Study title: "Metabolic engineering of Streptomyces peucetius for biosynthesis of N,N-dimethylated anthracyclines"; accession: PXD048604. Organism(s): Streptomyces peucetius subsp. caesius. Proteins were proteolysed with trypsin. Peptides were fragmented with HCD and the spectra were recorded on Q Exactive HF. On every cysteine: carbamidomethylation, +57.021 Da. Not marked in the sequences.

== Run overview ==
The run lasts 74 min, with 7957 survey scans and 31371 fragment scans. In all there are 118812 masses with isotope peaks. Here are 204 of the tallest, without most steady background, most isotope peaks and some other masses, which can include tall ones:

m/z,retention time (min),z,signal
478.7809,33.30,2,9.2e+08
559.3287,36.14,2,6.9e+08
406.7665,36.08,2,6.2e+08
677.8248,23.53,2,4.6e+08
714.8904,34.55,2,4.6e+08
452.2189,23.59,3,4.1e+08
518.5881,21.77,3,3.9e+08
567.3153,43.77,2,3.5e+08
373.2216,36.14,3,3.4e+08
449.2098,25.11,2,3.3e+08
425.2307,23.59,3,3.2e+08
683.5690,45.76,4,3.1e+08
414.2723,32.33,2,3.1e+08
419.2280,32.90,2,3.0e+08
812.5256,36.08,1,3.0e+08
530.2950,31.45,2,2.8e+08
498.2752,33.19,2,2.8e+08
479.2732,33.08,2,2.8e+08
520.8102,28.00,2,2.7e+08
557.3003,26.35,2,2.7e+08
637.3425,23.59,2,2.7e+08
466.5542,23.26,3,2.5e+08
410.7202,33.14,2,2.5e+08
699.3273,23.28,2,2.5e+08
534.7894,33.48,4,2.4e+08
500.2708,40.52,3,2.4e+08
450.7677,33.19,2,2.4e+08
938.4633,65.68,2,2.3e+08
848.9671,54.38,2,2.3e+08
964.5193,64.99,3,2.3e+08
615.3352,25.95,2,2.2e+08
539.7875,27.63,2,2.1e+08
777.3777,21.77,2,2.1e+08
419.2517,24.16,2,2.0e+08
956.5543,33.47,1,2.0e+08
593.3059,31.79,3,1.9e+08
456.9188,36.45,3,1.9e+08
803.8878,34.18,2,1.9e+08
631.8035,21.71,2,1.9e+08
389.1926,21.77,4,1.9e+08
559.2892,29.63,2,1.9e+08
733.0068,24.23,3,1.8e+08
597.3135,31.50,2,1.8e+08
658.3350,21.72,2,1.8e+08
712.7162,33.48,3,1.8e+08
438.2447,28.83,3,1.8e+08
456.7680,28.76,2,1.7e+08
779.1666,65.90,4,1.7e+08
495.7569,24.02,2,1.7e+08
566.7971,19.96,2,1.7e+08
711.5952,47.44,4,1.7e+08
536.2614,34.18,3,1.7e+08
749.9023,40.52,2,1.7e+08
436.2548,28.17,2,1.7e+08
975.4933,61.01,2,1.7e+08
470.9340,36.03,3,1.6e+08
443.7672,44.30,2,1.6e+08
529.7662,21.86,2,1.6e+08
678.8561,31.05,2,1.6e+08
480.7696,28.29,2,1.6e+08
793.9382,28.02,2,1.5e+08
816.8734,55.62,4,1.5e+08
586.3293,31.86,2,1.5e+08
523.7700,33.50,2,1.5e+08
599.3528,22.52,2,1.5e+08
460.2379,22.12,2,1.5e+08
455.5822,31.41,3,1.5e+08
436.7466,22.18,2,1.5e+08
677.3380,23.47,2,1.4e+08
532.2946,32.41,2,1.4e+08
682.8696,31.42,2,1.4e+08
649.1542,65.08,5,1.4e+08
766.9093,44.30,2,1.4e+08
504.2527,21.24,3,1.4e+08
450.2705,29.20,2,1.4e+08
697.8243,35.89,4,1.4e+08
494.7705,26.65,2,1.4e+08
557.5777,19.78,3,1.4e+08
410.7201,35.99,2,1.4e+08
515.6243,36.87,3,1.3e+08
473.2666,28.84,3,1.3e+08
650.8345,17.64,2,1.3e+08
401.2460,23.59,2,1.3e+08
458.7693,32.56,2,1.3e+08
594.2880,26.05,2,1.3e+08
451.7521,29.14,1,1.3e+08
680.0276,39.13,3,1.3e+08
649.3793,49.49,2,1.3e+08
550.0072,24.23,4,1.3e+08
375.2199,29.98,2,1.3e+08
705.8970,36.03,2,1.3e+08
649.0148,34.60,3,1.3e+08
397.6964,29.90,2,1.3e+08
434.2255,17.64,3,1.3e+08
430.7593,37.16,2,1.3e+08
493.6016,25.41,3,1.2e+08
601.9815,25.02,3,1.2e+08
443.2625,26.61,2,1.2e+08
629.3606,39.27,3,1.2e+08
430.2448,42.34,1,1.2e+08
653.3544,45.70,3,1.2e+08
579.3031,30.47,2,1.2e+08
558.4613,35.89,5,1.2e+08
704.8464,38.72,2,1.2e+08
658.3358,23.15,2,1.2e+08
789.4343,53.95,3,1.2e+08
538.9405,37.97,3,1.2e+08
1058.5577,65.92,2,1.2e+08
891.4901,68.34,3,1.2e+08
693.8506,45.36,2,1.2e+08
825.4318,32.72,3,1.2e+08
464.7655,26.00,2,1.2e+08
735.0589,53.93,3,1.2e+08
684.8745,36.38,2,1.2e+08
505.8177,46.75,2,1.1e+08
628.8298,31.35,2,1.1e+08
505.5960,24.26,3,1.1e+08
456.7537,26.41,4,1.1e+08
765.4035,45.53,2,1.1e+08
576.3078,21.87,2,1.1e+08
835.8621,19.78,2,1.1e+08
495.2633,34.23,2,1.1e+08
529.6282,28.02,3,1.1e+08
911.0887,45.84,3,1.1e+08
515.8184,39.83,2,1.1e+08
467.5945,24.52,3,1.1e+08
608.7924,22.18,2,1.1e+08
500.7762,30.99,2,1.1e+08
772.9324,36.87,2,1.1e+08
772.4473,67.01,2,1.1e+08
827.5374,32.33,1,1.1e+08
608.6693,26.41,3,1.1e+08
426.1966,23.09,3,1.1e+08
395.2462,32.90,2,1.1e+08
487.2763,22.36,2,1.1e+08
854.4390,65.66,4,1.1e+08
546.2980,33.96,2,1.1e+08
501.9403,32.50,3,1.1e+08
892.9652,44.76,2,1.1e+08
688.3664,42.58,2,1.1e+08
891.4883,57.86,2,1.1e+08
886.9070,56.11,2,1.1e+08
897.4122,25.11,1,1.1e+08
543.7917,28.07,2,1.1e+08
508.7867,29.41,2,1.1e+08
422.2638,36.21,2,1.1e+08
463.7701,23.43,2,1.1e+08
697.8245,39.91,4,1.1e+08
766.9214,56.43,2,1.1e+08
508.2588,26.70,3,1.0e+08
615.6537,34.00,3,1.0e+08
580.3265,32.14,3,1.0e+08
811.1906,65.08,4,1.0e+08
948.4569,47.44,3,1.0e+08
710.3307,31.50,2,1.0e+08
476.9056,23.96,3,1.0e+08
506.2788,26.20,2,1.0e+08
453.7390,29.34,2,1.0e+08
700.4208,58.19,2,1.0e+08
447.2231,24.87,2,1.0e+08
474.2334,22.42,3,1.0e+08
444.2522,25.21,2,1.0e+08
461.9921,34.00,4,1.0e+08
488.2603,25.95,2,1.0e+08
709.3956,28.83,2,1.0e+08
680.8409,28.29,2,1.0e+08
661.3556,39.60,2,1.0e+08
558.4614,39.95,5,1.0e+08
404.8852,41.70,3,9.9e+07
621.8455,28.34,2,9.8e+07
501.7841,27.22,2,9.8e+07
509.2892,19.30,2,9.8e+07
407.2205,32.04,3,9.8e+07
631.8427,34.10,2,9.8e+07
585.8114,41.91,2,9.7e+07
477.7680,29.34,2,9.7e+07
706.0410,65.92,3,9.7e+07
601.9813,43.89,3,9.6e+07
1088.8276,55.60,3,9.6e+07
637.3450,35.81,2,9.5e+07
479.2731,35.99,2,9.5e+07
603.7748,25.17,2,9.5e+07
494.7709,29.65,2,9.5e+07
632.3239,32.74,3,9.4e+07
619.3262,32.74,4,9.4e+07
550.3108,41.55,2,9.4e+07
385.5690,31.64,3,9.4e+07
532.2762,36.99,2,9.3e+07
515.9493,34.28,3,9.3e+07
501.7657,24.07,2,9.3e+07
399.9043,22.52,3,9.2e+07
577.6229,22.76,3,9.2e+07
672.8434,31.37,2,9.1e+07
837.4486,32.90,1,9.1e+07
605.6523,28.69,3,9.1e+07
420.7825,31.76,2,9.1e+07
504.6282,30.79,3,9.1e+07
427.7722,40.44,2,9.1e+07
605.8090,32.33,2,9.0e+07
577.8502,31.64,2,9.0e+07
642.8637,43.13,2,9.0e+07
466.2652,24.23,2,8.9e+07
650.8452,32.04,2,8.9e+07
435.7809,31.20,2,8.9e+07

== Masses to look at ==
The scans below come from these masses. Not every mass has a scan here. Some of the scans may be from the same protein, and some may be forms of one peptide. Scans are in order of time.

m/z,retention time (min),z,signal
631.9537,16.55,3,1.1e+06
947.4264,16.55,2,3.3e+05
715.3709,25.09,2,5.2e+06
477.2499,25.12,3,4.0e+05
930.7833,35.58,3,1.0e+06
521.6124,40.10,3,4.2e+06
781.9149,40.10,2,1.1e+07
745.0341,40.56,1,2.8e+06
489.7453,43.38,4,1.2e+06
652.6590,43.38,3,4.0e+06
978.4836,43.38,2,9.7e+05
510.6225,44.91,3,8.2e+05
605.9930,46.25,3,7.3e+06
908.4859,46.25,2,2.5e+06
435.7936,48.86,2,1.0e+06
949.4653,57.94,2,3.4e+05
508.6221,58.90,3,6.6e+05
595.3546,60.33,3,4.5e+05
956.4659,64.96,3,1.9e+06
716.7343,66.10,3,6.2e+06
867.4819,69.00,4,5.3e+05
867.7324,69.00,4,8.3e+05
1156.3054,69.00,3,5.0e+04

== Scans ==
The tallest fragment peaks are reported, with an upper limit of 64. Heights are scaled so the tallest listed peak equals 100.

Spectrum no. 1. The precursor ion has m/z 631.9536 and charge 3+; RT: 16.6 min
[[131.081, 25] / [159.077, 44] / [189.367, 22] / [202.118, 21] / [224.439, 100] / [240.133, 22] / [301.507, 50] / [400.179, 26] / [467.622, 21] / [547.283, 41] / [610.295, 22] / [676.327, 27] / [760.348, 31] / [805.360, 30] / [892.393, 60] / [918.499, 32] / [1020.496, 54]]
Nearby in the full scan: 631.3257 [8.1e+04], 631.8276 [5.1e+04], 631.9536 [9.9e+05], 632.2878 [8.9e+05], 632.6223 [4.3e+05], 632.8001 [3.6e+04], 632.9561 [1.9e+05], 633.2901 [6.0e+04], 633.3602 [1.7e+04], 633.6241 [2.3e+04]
Call: TGTDDGQAQKSEETAAER, probability 90%
Annotation:
  131.081 a2+
  159.077 b2+
  547.283 y5+
  610.295 y11++
  676.327 y6+
  760.348 y14++
  805.360 y7+
  892.393 y8+
  1020.496 y9+

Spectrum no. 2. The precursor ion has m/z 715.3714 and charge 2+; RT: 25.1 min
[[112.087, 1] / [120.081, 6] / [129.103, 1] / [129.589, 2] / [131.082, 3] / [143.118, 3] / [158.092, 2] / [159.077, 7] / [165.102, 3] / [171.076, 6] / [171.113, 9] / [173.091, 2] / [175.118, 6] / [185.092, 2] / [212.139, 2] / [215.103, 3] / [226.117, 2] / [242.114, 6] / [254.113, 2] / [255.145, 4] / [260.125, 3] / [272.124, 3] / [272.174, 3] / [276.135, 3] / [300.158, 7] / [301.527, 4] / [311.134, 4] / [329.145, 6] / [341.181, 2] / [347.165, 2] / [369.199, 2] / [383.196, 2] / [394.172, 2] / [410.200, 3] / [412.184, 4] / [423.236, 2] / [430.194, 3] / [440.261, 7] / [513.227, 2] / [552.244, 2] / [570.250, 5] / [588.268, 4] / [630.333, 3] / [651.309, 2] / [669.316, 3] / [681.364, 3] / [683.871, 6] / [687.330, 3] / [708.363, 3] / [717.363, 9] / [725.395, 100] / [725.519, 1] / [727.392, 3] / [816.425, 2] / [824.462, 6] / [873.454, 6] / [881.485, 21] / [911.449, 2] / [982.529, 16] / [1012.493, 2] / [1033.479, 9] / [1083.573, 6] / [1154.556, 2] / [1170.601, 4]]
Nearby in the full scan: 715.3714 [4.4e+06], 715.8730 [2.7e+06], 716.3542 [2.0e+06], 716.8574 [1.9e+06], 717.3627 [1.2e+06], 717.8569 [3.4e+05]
Call: SATSTTGVPSTPAPR, probability 99%
Annotation:
  112.087 imm R-NH3
  131.082 a2+
  158.092 y1-NH3+
  159.077 b2+
  173.091 int AT
  175.118 y1+
  185.092 int PS
  242.114 b3-H2O+
  255.145 y2-NH3+
  260.125 b3+
  272.174 y2+
  329.145 b4-H2O+
  341.181 int GVPS
  423.236 y4-NH3+
  430.194 b5-H2O+
  440.261 y4+
  588.268 b7-H2O+
  687.330 b8-H2O+
  708.363 y7-NH3+
  725.395 y7+
  824.462 y8+
  881.485 y9+
  982.529 y10+
  1083.573 y11+
  1170.601 y12+

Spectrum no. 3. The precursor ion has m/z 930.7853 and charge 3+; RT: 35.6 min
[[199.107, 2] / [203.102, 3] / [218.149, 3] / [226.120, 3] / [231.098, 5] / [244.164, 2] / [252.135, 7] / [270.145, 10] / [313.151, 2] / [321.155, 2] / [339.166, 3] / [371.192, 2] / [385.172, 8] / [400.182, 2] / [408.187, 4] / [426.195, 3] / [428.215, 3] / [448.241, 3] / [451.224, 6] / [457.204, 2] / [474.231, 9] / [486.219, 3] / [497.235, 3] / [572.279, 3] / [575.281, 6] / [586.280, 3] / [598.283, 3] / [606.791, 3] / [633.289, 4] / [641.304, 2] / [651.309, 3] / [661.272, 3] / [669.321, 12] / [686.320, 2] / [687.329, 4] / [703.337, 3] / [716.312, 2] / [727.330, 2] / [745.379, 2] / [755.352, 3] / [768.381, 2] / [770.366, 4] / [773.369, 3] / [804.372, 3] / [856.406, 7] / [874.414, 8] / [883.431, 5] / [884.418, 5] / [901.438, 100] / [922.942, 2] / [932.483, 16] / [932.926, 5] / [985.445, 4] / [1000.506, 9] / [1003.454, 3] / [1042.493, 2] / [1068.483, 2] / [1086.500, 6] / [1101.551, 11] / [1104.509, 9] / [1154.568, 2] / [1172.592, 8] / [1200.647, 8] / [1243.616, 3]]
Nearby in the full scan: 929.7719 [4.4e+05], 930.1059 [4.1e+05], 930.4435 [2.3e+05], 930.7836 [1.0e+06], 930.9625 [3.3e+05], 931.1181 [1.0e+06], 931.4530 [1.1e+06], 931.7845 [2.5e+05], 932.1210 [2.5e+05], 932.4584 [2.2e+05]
Call: TEPATDTSSLTPATSSAATVPTQTPSDR, probability 90%
Annotation:
  199.107 int TP
  203.102 a2+
  231.098 b2+
  252.135 int PAT-H2O
  270.145 int PAT
  371.192 int TPAT
  385.172 int PATD
  428.215 int PTQT
  451.224 y8++
  457.204 y4-NH3+
  474.231 y4+
  486.219 int PATDT
  575.281 y5+
  686.320 y6-NH3+
  703.337 y6+
  716.312 b7+
  883.431 y8-H2O+
  884.418 y8-NH3+
  901.438 y8+
  985.445 b10-H2O+
  1000.506 y9+
  1003.454 b10+
  1086.500 b11-H2O+
  1101.551 y10+
  1104.509 b11+
  1154.568 y11-H2O+
  1172.592 y11+
  1243.616 y12+

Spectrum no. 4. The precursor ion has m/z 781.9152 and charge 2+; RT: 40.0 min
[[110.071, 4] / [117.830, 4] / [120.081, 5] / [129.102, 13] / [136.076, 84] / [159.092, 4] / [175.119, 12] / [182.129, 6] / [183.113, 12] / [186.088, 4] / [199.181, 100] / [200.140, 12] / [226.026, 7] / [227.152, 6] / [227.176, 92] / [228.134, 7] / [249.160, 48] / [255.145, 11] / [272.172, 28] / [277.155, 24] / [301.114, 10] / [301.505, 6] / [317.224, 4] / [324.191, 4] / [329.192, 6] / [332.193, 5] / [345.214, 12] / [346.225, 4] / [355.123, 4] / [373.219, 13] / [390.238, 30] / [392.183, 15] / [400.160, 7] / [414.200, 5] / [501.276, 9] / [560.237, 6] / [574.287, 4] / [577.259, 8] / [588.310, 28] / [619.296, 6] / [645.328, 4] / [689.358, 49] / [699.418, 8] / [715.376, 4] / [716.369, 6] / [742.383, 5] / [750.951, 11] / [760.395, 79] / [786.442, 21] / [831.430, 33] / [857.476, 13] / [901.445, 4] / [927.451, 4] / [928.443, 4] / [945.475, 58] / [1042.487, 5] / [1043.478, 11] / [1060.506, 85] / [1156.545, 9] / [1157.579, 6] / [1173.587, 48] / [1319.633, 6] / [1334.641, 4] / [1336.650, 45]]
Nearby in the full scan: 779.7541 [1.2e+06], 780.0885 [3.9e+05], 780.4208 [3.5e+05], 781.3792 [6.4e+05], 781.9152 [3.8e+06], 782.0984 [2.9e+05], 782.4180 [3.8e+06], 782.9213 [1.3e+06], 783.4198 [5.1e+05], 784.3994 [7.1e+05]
Call: LIYLDNAATSQTPR, probability 99%
Annotation:
  136.076 imm Y
  175.119 y1+
  186.088 int NA
  199.181 a2+
  227.176 b2+
  249.160 int IY-CO
  255.145 y2-NH3+
  272.172 y2+
  277.155 int IY
  301.114 int DNA
  373.219 y3+
  390.238 b3+
  392.183 int YLD
  414.200 int LDNA
  501.276 y4+
  588.310 y5+
  689.358 y6+
  716.369 y13-H2O++
  742.383 y7-H2O+
  760.395 y7+
  831.430 y8+
  928.443 y9-NH3+
  945.475 y9+
  1042.487 y10-H2O+
  1043.478 y10-NH3+
  1060.506 y10+
  1173.587 y11+
  1319.633 y12-NH3+
  1336.650 y12+

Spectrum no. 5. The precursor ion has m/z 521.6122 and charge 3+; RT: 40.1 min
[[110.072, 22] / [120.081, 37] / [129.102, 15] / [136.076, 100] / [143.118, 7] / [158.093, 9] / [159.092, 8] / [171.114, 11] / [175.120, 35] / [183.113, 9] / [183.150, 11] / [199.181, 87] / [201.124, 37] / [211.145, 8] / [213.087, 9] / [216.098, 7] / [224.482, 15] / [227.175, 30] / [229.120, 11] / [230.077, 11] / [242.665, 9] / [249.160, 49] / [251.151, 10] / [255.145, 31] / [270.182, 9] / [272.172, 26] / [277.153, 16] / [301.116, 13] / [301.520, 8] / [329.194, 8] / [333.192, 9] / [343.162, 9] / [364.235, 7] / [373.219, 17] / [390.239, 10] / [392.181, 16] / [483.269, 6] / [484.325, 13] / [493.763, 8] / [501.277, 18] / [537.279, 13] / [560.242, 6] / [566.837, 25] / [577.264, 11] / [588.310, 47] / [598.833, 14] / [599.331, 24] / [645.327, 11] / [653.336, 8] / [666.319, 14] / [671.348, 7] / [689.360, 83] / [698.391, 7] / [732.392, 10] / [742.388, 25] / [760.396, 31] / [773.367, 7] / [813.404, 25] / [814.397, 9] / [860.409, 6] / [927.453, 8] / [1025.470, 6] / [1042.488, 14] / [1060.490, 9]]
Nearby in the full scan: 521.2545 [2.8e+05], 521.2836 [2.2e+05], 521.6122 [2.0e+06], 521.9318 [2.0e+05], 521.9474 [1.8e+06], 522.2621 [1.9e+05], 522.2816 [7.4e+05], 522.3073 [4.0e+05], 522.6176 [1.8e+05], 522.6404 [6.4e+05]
The same neutral mass as scan 4, at another charge and at about the same time. The peaks in common include that scan's y1+, y2+, y3+, y4+, y5+, y6+, y7+ and y10+.
Call: LIYLDNAATSQTPR, probability 99%
Annotation:
  136.076 imm Y
  158.093 y1-NH3+
  175.120 y1+
  199.181 a2+
  201.124 int LD-CO
  216.098 int SQ
  227.175 b2+
  229.120 int LD
  230.077 int DN
  249.160 int IY-CO
  255.145 y2-NH3+
  272.172 y2+
  277.153 int IY
  301.116 int DNA
  343.162 int LDN
  373.219 y3+
  390.239 b3+
  392.181 int YLD
  483.269 y4-H2O+
  501.277 y4+
  588.310 y5+
  671.348 y6-H2O+
  689.360 y6+
  732.392 b6+
  742.388 y7-H2O+
  760.396 y7+
  814.397 y8-NH3+
  1042.488 y10-H2O+
  1060.490 y10+

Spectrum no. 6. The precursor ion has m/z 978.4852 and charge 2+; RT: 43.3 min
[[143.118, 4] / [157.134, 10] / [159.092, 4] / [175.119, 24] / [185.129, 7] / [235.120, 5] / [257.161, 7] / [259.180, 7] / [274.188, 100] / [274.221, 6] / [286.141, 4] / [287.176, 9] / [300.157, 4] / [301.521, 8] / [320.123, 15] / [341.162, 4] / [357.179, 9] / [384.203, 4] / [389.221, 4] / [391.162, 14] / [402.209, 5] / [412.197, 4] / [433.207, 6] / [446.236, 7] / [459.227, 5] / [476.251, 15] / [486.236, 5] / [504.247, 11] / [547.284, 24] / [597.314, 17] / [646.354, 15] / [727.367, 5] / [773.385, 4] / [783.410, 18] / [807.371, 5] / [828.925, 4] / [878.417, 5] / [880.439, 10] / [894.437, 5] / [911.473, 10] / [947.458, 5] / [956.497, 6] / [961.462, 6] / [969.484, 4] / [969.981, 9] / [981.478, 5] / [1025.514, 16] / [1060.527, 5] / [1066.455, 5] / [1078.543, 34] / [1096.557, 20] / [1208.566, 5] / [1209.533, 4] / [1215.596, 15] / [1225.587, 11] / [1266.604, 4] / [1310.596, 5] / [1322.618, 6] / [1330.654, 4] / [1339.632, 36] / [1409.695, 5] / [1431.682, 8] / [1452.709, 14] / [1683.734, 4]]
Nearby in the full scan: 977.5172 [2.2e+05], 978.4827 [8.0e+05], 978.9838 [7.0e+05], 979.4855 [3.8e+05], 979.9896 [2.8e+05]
Call: APGWLTDHPTPWPHSTR, probability 99%
Annotation:
  159.092 imm W
  175.119 y1+
  341.162 int PGW
  384.203 a4+
  412.197 b4+
  597.314 y5+
  878.417 b8+
  880.439 y7+
  894.437 y15++
  969.484 precursor-H2O++
  969.981 precursor-NH3++
  981.478 y8+
  1060.527 y9-H2O+
  1078.543 y9+
  1215.596 y10+
  1330.654 y11+
  1431.682 y12+

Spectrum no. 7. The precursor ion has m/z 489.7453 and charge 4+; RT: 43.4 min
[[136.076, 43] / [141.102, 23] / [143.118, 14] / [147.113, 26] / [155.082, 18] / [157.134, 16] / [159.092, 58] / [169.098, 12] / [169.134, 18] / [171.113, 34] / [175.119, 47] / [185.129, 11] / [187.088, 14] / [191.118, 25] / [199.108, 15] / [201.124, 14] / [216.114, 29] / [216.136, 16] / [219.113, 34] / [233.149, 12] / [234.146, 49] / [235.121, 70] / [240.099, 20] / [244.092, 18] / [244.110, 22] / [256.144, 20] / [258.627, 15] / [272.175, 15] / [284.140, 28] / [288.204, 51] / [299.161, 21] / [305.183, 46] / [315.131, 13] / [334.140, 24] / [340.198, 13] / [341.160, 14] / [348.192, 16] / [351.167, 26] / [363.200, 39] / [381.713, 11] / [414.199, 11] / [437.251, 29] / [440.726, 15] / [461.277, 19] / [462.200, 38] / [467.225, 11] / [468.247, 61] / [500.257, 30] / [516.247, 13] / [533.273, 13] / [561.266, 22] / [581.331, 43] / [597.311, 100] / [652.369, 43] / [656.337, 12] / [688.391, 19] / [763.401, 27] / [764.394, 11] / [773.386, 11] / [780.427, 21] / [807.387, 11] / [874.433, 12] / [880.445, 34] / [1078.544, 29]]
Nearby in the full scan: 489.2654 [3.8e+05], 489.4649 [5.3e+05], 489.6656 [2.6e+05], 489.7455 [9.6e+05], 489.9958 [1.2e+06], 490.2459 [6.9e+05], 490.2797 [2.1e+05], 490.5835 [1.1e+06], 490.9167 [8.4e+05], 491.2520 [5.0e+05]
The same neutral mass as scan 6, in a different charge state and at about the same time. Recurring here: that scan's y1+, y5+, y7+ and y9+.
Call: APGWLTDHPTPWPHSTR, probability 90%
Annotation:
  141.102 a2+
  159.092 imm W
  169.098 b2+
  175.119 y1+
  299.161 y5++
  341.160 int PGW
  363.200 y3+
  440.726 y7++
  467.225 int LTDH
  500.257 y4+
  516.247 int WLTD
  597.311 y5+
  880.445 y7+
  1078.544 y9+

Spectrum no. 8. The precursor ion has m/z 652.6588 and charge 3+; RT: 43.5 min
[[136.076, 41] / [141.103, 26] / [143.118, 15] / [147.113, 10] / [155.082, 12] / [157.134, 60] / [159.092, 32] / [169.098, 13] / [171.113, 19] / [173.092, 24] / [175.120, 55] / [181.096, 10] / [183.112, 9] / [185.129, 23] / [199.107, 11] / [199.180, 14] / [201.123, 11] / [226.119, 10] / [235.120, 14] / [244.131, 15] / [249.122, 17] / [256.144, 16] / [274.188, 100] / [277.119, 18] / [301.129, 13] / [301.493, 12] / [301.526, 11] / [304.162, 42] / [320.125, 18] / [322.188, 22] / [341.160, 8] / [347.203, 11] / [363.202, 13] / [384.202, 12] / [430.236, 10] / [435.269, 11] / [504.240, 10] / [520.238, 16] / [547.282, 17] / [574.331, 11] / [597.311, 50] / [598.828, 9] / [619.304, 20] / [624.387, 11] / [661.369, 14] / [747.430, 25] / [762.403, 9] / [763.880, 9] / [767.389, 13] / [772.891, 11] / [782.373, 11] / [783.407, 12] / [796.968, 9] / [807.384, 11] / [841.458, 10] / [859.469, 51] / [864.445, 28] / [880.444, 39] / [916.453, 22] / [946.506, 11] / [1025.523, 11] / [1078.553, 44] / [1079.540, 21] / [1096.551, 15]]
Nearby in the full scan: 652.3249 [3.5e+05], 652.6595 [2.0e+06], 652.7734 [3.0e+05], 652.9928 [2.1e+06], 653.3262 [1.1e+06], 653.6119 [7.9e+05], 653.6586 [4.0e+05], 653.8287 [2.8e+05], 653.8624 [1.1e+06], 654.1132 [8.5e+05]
Same neutral mass as scan 6, in a different charge state and at about the same time. Shared peaks include scan 6's y1+, y5+, y7+ and y9+.
Call: APGWLTDHPTPWPHSTR, probability 99%
Annotation:
  141.103 a2+
  159.092 imm W
  169.098 b2+
  175.120 y1+
  226.119 b3+
  341.160 int PGW
  363.202 y3+
  597.311 y5+
  763.880 y13-H2O++
  772.891 y13++
  880.444 y7+
  1078.553 y9+

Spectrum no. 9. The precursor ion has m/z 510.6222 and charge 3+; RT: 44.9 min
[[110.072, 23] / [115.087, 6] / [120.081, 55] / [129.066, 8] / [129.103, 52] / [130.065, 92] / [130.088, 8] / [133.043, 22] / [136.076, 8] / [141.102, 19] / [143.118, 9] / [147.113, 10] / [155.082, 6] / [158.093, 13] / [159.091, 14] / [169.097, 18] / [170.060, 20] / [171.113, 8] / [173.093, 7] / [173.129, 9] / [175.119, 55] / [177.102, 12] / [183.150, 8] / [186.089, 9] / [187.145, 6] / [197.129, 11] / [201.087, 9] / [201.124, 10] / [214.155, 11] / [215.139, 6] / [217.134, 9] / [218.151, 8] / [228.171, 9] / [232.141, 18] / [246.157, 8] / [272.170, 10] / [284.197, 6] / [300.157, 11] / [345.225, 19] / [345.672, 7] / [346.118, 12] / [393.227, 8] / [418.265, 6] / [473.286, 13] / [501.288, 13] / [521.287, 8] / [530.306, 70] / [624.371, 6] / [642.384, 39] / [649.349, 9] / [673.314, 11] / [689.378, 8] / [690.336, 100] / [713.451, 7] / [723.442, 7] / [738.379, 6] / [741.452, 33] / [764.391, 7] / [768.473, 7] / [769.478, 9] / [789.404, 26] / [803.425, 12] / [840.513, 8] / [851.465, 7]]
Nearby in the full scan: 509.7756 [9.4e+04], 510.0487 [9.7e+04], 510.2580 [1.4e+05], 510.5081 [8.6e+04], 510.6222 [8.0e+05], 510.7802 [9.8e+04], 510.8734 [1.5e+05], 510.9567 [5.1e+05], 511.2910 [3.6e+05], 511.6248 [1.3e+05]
Call: KTLVAEVVCGQLGR, probability 99%
Annotation:
  133.043 imm C(cam)
  158.093 y1-NH3+
  175.119 y1+
  232.141 y2+
  284.197 int LVA
  300.157 int VAE
  345.225 y3+
  345.672 y6++
  346.118 int CGQ
  473.286 y4+
  530.306 y5+
  624.371 b6-H2O+
  642.384 b6+
  673.314 y6-NH3+
  690.336 y6+
  723.442 b7-H2O+
  741.452 b7+
  789.404 y7+
  840.513 b8+

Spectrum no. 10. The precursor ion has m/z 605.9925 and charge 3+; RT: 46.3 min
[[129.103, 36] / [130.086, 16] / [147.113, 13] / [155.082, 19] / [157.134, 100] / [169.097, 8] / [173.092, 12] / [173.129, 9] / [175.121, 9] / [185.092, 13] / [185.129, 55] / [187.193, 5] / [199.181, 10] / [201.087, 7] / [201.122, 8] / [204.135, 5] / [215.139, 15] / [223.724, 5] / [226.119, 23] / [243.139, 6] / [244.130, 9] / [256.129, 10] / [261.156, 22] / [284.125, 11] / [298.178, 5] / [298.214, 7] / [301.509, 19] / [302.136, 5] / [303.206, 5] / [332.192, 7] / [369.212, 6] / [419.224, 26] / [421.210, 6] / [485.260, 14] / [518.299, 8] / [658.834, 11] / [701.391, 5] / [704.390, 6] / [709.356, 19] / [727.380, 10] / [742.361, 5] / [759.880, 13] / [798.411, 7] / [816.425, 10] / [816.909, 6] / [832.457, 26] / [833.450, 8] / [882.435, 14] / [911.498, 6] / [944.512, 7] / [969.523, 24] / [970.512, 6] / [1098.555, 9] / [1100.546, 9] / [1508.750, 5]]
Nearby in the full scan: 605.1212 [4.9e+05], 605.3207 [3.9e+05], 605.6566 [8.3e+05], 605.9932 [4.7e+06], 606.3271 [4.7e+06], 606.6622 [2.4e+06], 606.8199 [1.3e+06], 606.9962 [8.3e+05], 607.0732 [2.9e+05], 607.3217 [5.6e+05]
Call: ALITTAFEHGASVVSANK, probability 99%
Annotation:
  129.103 y1-H2O+
  130.086 y1-NH3+
  147.113 y1+
  155.082 int TA-H2O
  157.134 a2+
  173.092 int TA
  185.129 b2+
  215.139 int IT
  244.130 y2-NH3+
  261.156 y2+
  298.214 b3+
  332.192 y3+
  419.224 y4+
  421.210 int TTAF
  485.260 y10++
  518.299 y5+
  658.834 y13++
  704.390 y7+
  709.356 y14++
  759.880 y15++
  816.425 y16++
  832.457 y9+
  969.523 y10+
  1098.555 y11+

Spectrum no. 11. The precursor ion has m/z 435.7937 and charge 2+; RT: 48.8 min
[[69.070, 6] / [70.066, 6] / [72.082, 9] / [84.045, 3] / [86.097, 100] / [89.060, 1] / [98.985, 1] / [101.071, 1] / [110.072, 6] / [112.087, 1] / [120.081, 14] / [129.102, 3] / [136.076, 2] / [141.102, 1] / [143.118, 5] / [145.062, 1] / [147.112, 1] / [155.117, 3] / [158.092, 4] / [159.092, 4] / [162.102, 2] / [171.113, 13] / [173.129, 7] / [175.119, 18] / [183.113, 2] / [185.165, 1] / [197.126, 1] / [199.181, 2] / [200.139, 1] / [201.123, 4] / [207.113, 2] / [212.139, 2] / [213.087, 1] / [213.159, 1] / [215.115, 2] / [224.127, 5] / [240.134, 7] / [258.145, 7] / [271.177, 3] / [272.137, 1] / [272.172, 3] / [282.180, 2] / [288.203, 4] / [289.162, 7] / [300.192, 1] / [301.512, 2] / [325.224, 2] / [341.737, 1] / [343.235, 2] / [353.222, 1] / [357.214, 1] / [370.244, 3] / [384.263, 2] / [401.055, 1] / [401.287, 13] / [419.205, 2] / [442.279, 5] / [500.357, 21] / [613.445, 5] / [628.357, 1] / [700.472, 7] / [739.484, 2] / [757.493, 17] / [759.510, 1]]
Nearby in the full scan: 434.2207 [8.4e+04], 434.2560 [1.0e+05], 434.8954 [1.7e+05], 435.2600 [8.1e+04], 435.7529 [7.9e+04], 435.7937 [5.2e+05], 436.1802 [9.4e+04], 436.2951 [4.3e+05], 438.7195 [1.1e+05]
Call: IGSLVLLR, probability 99%
Annotation:
  72.082 imm V
  86.097 imm L/I
  112.087 imm R-NH3
  143.118 a2+
  145.062 int GS
  158.092 y1-NH3+
  171.113 b2+
  173.129 int SL-CO
  175.119 y1+
  183.113 int SL-H2O
  185.165 int LV-CO
  201.123 int SL
  213.159 int LV
  240.134 b3-H2O+
  258.145 b3+
  271.177 y2-NH3+
  282.180 int SLV-H2O
  288.203 y2+
  300.192 int SLV
  341.737 y6-H2O++
  353.222 b4-H2O+
  357.214 int GSLV
  370.244 y7-H2O++
  384.263 y3-NH3+
  401.287 y3+
  500.357 y4+
  613.445 y5+
  700.472 y6+
  739.484 y7-H2O+
  757.493 y7+

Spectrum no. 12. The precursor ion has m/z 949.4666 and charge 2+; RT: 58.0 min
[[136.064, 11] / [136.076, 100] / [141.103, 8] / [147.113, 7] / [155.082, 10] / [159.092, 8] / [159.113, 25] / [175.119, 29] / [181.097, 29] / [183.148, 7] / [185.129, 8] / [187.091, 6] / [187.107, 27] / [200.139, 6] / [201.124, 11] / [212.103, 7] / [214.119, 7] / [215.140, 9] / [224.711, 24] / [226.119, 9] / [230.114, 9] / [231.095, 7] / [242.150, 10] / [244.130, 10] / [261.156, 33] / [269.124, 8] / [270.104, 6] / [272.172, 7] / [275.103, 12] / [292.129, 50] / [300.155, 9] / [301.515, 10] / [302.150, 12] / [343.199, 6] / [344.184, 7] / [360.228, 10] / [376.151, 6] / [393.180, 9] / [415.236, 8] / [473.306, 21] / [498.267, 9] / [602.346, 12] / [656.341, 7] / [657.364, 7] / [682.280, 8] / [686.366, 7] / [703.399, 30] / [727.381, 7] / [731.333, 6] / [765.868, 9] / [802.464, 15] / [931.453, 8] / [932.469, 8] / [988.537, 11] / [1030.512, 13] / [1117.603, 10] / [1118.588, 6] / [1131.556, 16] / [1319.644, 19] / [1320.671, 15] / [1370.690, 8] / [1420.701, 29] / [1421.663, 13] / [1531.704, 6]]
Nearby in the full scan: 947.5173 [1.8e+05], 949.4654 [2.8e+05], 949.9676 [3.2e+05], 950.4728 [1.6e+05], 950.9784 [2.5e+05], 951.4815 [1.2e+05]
Call: SVYQTSDEWVTELVNK, probability 99%
Annotation:
  136.076 imm Y
  147.113 y1+
  159.092 imm W
  159.113 a2+
  187.107 b2+
  201.124 int VT
  212.103 int QT-H2O
  214.119 int VN
  230.114 int QT
  231.095 int TE
  244.130 y2-NH3+
  261.156 y2+
  292.129 int YQ
  343.199 y3-NH3+
  344.184 int TEL
  360.228 y3+
  393.180 int YQT
  473.306 y4+
  602.346 y5+
  686.366 y6-NH3+
  703.399 y6+
  765.868 y13-H2O++
  802.464 y7+
  988.537 y8+
  1117.603 y9+
  1319.644 y11+
  1420.701 y12+
  1531.704 y13-NH3+

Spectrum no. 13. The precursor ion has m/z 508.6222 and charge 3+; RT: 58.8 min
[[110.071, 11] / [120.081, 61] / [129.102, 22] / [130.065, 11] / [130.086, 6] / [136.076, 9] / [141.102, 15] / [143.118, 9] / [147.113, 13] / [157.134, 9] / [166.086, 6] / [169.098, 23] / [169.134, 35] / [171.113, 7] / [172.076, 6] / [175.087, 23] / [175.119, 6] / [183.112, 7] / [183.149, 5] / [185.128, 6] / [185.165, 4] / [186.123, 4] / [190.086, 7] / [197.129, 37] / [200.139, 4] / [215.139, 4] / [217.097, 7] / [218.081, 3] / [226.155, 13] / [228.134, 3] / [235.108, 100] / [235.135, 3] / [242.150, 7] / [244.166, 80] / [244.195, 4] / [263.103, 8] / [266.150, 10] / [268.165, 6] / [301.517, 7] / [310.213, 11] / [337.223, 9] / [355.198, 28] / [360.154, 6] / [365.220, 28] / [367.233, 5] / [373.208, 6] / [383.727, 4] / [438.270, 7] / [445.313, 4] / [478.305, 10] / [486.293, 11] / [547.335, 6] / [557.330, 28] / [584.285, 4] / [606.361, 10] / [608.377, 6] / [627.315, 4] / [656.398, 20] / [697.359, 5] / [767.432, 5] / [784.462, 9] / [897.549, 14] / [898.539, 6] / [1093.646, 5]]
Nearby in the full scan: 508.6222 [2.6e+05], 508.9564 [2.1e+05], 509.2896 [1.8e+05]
Call: no confident match

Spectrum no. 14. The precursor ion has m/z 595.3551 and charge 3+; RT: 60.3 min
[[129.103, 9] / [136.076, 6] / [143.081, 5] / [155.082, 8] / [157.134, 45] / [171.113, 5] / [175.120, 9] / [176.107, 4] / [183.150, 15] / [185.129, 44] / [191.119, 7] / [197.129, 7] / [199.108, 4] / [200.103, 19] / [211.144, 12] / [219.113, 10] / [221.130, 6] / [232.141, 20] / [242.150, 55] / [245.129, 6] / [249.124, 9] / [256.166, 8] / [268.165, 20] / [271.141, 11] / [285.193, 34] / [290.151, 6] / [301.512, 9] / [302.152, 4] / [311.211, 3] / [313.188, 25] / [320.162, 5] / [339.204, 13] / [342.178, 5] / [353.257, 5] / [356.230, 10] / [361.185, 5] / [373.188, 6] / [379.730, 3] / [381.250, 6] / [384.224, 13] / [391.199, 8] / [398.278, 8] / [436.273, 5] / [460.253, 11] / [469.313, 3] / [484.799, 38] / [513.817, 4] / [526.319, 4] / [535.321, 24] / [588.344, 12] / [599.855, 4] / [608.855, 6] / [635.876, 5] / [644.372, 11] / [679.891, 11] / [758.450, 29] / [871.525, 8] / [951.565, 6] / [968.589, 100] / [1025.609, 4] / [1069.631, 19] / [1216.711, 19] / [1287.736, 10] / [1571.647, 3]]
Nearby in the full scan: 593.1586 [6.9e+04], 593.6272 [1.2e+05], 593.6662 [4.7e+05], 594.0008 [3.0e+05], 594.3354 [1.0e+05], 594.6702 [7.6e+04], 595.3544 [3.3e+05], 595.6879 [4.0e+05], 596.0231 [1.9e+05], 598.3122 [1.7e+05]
Call: LAGALAAFTPLGLKVEGR, probability 99%
Annotation:
  143.081 int AA
  157.134 a2+
  171.113 int LG
  175.120 y1+
  183.150 int PL-CO
  185.129 b2+
  191.119 int AF-CO
  199.108 int TP
  200.103 int AGA
  211.144 int PL
  219.113 int AF
  221.130 int FT-CO
  232.141 y2+
  242.150 b3+
  249.124 int FT
  256.166 int ALA
  268.165 int PLG
  285.193 a4+
  290.151 int AAF
  302.152 int AFT-H2O
  313.188 b4+
  320.162 int AFT
  361.185 y3+
  379.730 y7++
  381.250 int PLGL
  391.199 int AAFT
  398.278 int GLKV
  436.273 y8++
  460.253 y4+
  484.799 y9++
  526.319 y10-H2O++
  535.321 y10++
  588.344 y5+
  599.855 y11-H2O++
  608.855 y11++
  644.372 y12++
  679.891 y13++
  758.450 y7+
  871.525 y8+
  951.565 y9-NH3+
  968.589 y9+
  1069.631 y10+
  1216.711 y11+
  1287.736 y12+

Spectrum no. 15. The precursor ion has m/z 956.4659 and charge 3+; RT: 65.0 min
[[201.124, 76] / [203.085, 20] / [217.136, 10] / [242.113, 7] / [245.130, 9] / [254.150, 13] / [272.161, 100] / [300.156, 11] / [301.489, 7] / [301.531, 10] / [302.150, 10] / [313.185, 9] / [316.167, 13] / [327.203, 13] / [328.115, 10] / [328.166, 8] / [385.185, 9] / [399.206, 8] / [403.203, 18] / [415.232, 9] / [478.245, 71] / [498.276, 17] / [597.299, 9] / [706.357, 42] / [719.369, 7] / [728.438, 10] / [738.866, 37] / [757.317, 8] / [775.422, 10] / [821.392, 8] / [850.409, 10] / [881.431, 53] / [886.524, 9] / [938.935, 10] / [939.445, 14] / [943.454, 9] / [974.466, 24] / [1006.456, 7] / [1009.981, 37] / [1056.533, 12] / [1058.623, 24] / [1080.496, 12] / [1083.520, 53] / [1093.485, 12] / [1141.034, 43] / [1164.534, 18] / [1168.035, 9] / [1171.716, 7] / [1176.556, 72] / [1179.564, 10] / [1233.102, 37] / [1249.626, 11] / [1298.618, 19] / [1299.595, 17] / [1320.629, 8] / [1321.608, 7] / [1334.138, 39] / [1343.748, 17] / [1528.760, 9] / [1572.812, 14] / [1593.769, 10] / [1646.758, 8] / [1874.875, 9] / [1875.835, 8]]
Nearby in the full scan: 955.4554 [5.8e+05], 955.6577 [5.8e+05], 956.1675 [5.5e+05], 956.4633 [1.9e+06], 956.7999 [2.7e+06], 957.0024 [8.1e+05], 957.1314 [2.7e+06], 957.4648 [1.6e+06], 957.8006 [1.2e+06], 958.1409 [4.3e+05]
Call: TVAMLADFAADAVDRGVASGQDIDTAMR, probability 99%
Annotation:
  201.124 b2+
  203.085 int AM
  217.136 int ML-CO
  245.130 int ML
  254.150 b3-H2O+
  272.161 b3+
  300.156 int LAD
  316.167 int AML
  385.185 b4-H2O+
  403.203 b4+
  478.245 y4+
  498.276 b5-H2O+
  706.357 y6+
  738.866 y14++
  821.392 y7+
  881.431 y17++
  938.935 y18++
  939.445 y18++ 13C
  974.466 y19++
  1006.456 y9+
  1009.981 y20++
  1083.520 y21++
  1093.485 y10+
  1141.034 y22++
  1164.534 y11+
  1168.035 y23-NH3++
  1176.556 y23++
  1233.102 y24++
  1298.618 y25++
  1320.629 y13+
  1334.138 y26++

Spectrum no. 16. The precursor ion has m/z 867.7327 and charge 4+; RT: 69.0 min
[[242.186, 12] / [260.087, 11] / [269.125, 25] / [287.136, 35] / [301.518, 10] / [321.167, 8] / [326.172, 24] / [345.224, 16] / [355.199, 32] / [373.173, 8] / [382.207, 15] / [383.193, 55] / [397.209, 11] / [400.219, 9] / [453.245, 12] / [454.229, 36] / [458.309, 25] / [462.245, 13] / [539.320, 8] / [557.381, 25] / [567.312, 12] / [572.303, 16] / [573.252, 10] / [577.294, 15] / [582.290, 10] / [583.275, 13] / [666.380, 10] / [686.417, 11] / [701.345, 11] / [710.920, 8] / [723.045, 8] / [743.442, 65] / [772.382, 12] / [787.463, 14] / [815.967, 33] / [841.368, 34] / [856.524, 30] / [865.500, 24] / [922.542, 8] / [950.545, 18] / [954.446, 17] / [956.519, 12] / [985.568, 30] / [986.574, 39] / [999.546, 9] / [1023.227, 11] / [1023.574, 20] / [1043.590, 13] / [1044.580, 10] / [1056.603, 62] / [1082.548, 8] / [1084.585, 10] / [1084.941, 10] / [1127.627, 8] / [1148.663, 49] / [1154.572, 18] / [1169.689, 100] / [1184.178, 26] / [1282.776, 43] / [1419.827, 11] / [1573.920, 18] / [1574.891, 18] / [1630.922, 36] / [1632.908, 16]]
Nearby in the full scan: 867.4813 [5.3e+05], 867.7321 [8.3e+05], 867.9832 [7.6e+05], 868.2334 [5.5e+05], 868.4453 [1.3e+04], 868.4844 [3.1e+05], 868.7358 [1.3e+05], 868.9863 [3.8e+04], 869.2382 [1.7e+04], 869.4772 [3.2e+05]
Call: QSALAESGDLKAPLDAGLVGPGHILAELGEVLLGR selected as M+1, probability 99%
Annotation:
  242.186 int LK
  260.087 int SGD
  269.125 b3-H2O+
  287.136 b3+
  326.172 int PLD
  345.224 y3+
  373.173 int SGDL
  382.207 b4-H2O+
  383.193 b4-NH3+
  397.209 int APLD
  400.219 b4+
  453.245 b5-H2O+
  454.229 b5-NH3+
  458.309 y4+
  557.381 y5+
  567.312 int PLDAGL
  577.294 b12-H2O++
  582.290 b6-H2O+
  583.275 b6-NH3+
  686.417 y6+
  743.442 y7+
  787.463 y15++
  815.967 y16++
  841.368 b9-H2O+
  856.524 y8+
  865.500 y17++
  950.545 y19++
  954.446 b10-H2O+
  956.519 y29+++
  985.568 y9+
  986.574 y9+ 13C
  999.546 y30+++
  1023.227 y31+++
  1043.590 y21++
  1056.603 y10+
  1082.548 b11-H2O+
  1084.585 y33+++
  1148.663 y23++
  1154.572 b12-NH3+
  1169.689 y11+
  1184.178 y24++
  1282.776 y12+
  1419.827 y13+
  1573.920 y15+
  1630.922 y16+

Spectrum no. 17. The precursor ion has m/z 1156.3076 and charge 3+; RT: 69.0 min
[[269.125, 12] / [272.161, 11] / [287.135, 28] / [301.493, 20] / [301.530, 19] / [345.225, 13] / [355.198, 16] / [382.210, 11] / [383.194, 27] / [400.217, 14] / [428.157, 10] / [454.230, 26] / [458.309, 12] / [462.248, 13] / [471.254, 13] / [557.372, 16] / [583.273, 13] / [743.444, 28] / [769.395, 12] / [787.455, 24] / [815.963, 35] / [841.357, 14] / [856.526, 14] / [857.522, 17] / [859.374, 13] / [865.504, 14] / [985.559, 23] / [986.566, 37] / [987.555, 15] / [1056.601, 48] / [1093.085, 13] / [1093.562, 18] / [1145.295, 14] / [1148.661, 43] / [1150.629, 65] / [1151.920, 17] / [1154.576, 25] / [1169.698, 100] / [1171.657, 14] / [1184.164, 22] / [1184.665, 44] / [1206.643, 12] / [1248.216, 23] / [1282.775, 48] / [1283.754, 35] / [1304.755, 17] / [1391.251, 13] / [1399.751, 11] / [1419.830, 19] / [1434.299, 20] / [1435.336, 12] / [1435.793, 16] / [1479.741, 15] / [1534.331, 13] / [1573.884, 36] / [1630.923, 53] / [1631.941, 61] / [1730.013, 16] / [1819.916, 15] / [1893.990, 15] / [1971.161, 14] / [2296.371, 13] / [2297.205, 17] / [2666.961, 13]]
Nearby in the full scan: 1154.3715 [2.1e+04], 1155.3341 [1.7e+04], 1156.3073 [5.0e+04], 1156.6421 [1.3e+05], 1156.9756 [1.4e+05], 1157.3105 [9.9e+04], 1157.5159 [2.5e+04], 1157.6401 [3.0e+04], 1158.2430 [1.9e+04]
Call: QSALAESGDLKAPLDAGLVGPGHILAELGEVLLGR, probability 99%
Annotation:
  269.125 b3-H2O+
  272.161 int SAL
  287.135 b3+
  345.225 y3+
  382.210 b4-H2O+
  383.194 b4-NH3+
  400.217 b4+
  454.230 b5-NH3+
  458.309 y4+
  471.254 b5+
  557.372 y5+
  583.273 b6-NH3+
  743.444 y7+
  787.455 y15++
  815.963 y16++
  841.357 b9-H2O+
  856.526 y8+
  859.374 b9+
  865.504 y17++
  985.559 y9+
  1056.601 y10+
  1093.085 b23++
  1148.661 y23++
  1150.629 precursor-NH3+++
  1154.576 b12-NH3+
  1169.698 y11+
  1184.164 y24++
  1184.665 y24++ 13C
  1248.216 y25++
  1282.775 y12+
  1304.755 y26++
  1391.251 b29++
  1419.830 y13+
  1434.299 y29++
  1479.741 b15-NH3+
  1534.331 y31++
  1573.884 y15+
  1630.923 y16+
  1730.013 y17+
  1819.916 b19-NH3+
  1893.990 b20+
  1971.161 y20+

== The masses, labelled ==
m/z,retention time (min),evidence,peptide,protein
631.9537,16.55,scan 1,TGTDDGQAQKSEETAAER,-
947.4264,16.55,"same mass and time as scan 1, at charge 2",TGTDDGQAQKSEETAAER,-
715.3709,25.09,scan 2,SATSTTGVPSTPAPR,-
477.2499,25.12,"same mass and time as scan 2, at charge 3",SATSTTGVPSTPAPR,-
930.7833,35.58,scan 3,TEPATDTSSLTPATSSAATVPTQTPSDR,-
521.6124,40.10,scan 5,LIYLDNAATSQTPR,-
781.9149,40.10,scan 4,LIYLDNAATSQTPR,-
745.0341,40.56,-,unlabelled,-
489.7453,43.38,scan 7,APGWLTDHPTPWPHSTR,-
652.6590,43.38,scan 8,APGWLTDHPTPWPHSTR,-
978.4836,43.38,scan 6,APGWLTDHPTPWPHSTR,-
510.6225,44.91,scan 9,KTLVAEVVCGQLGR,HipA-like kinase domain-containing protein (A0ABY6I1W4)
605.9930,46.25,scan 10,ALITTAFEHGASVVSANK,-
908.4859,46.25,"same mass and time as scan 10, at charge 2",ALITTAFEHGASVVSANK,-
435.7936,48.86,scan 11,IGSLVLLR,histidine kinase (A0ABY6II14)
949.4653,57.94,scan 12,SVYQTSDEWVTELVNK,-
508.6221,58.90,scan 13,unlabelled,-
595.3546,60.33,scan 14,LAGALAAFTPLGLKVEGR,-
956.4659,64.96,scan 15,TVAMLADFAADAVDRGVASGQDIDTAMR,-
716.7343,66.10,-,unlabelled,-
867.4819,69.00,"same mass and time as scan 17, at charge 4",QSALAESGDLKAPLDAGLVGPGHILAELGEVLLGR,-
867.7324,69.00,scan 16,QSALAESGDLKAPLDAGLVGPGHILAELGEVLLGR selected as M+1,-
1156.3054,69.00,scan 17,QSALAESGDLKAPLDAGLVGPGHILAELGEVLLGR,-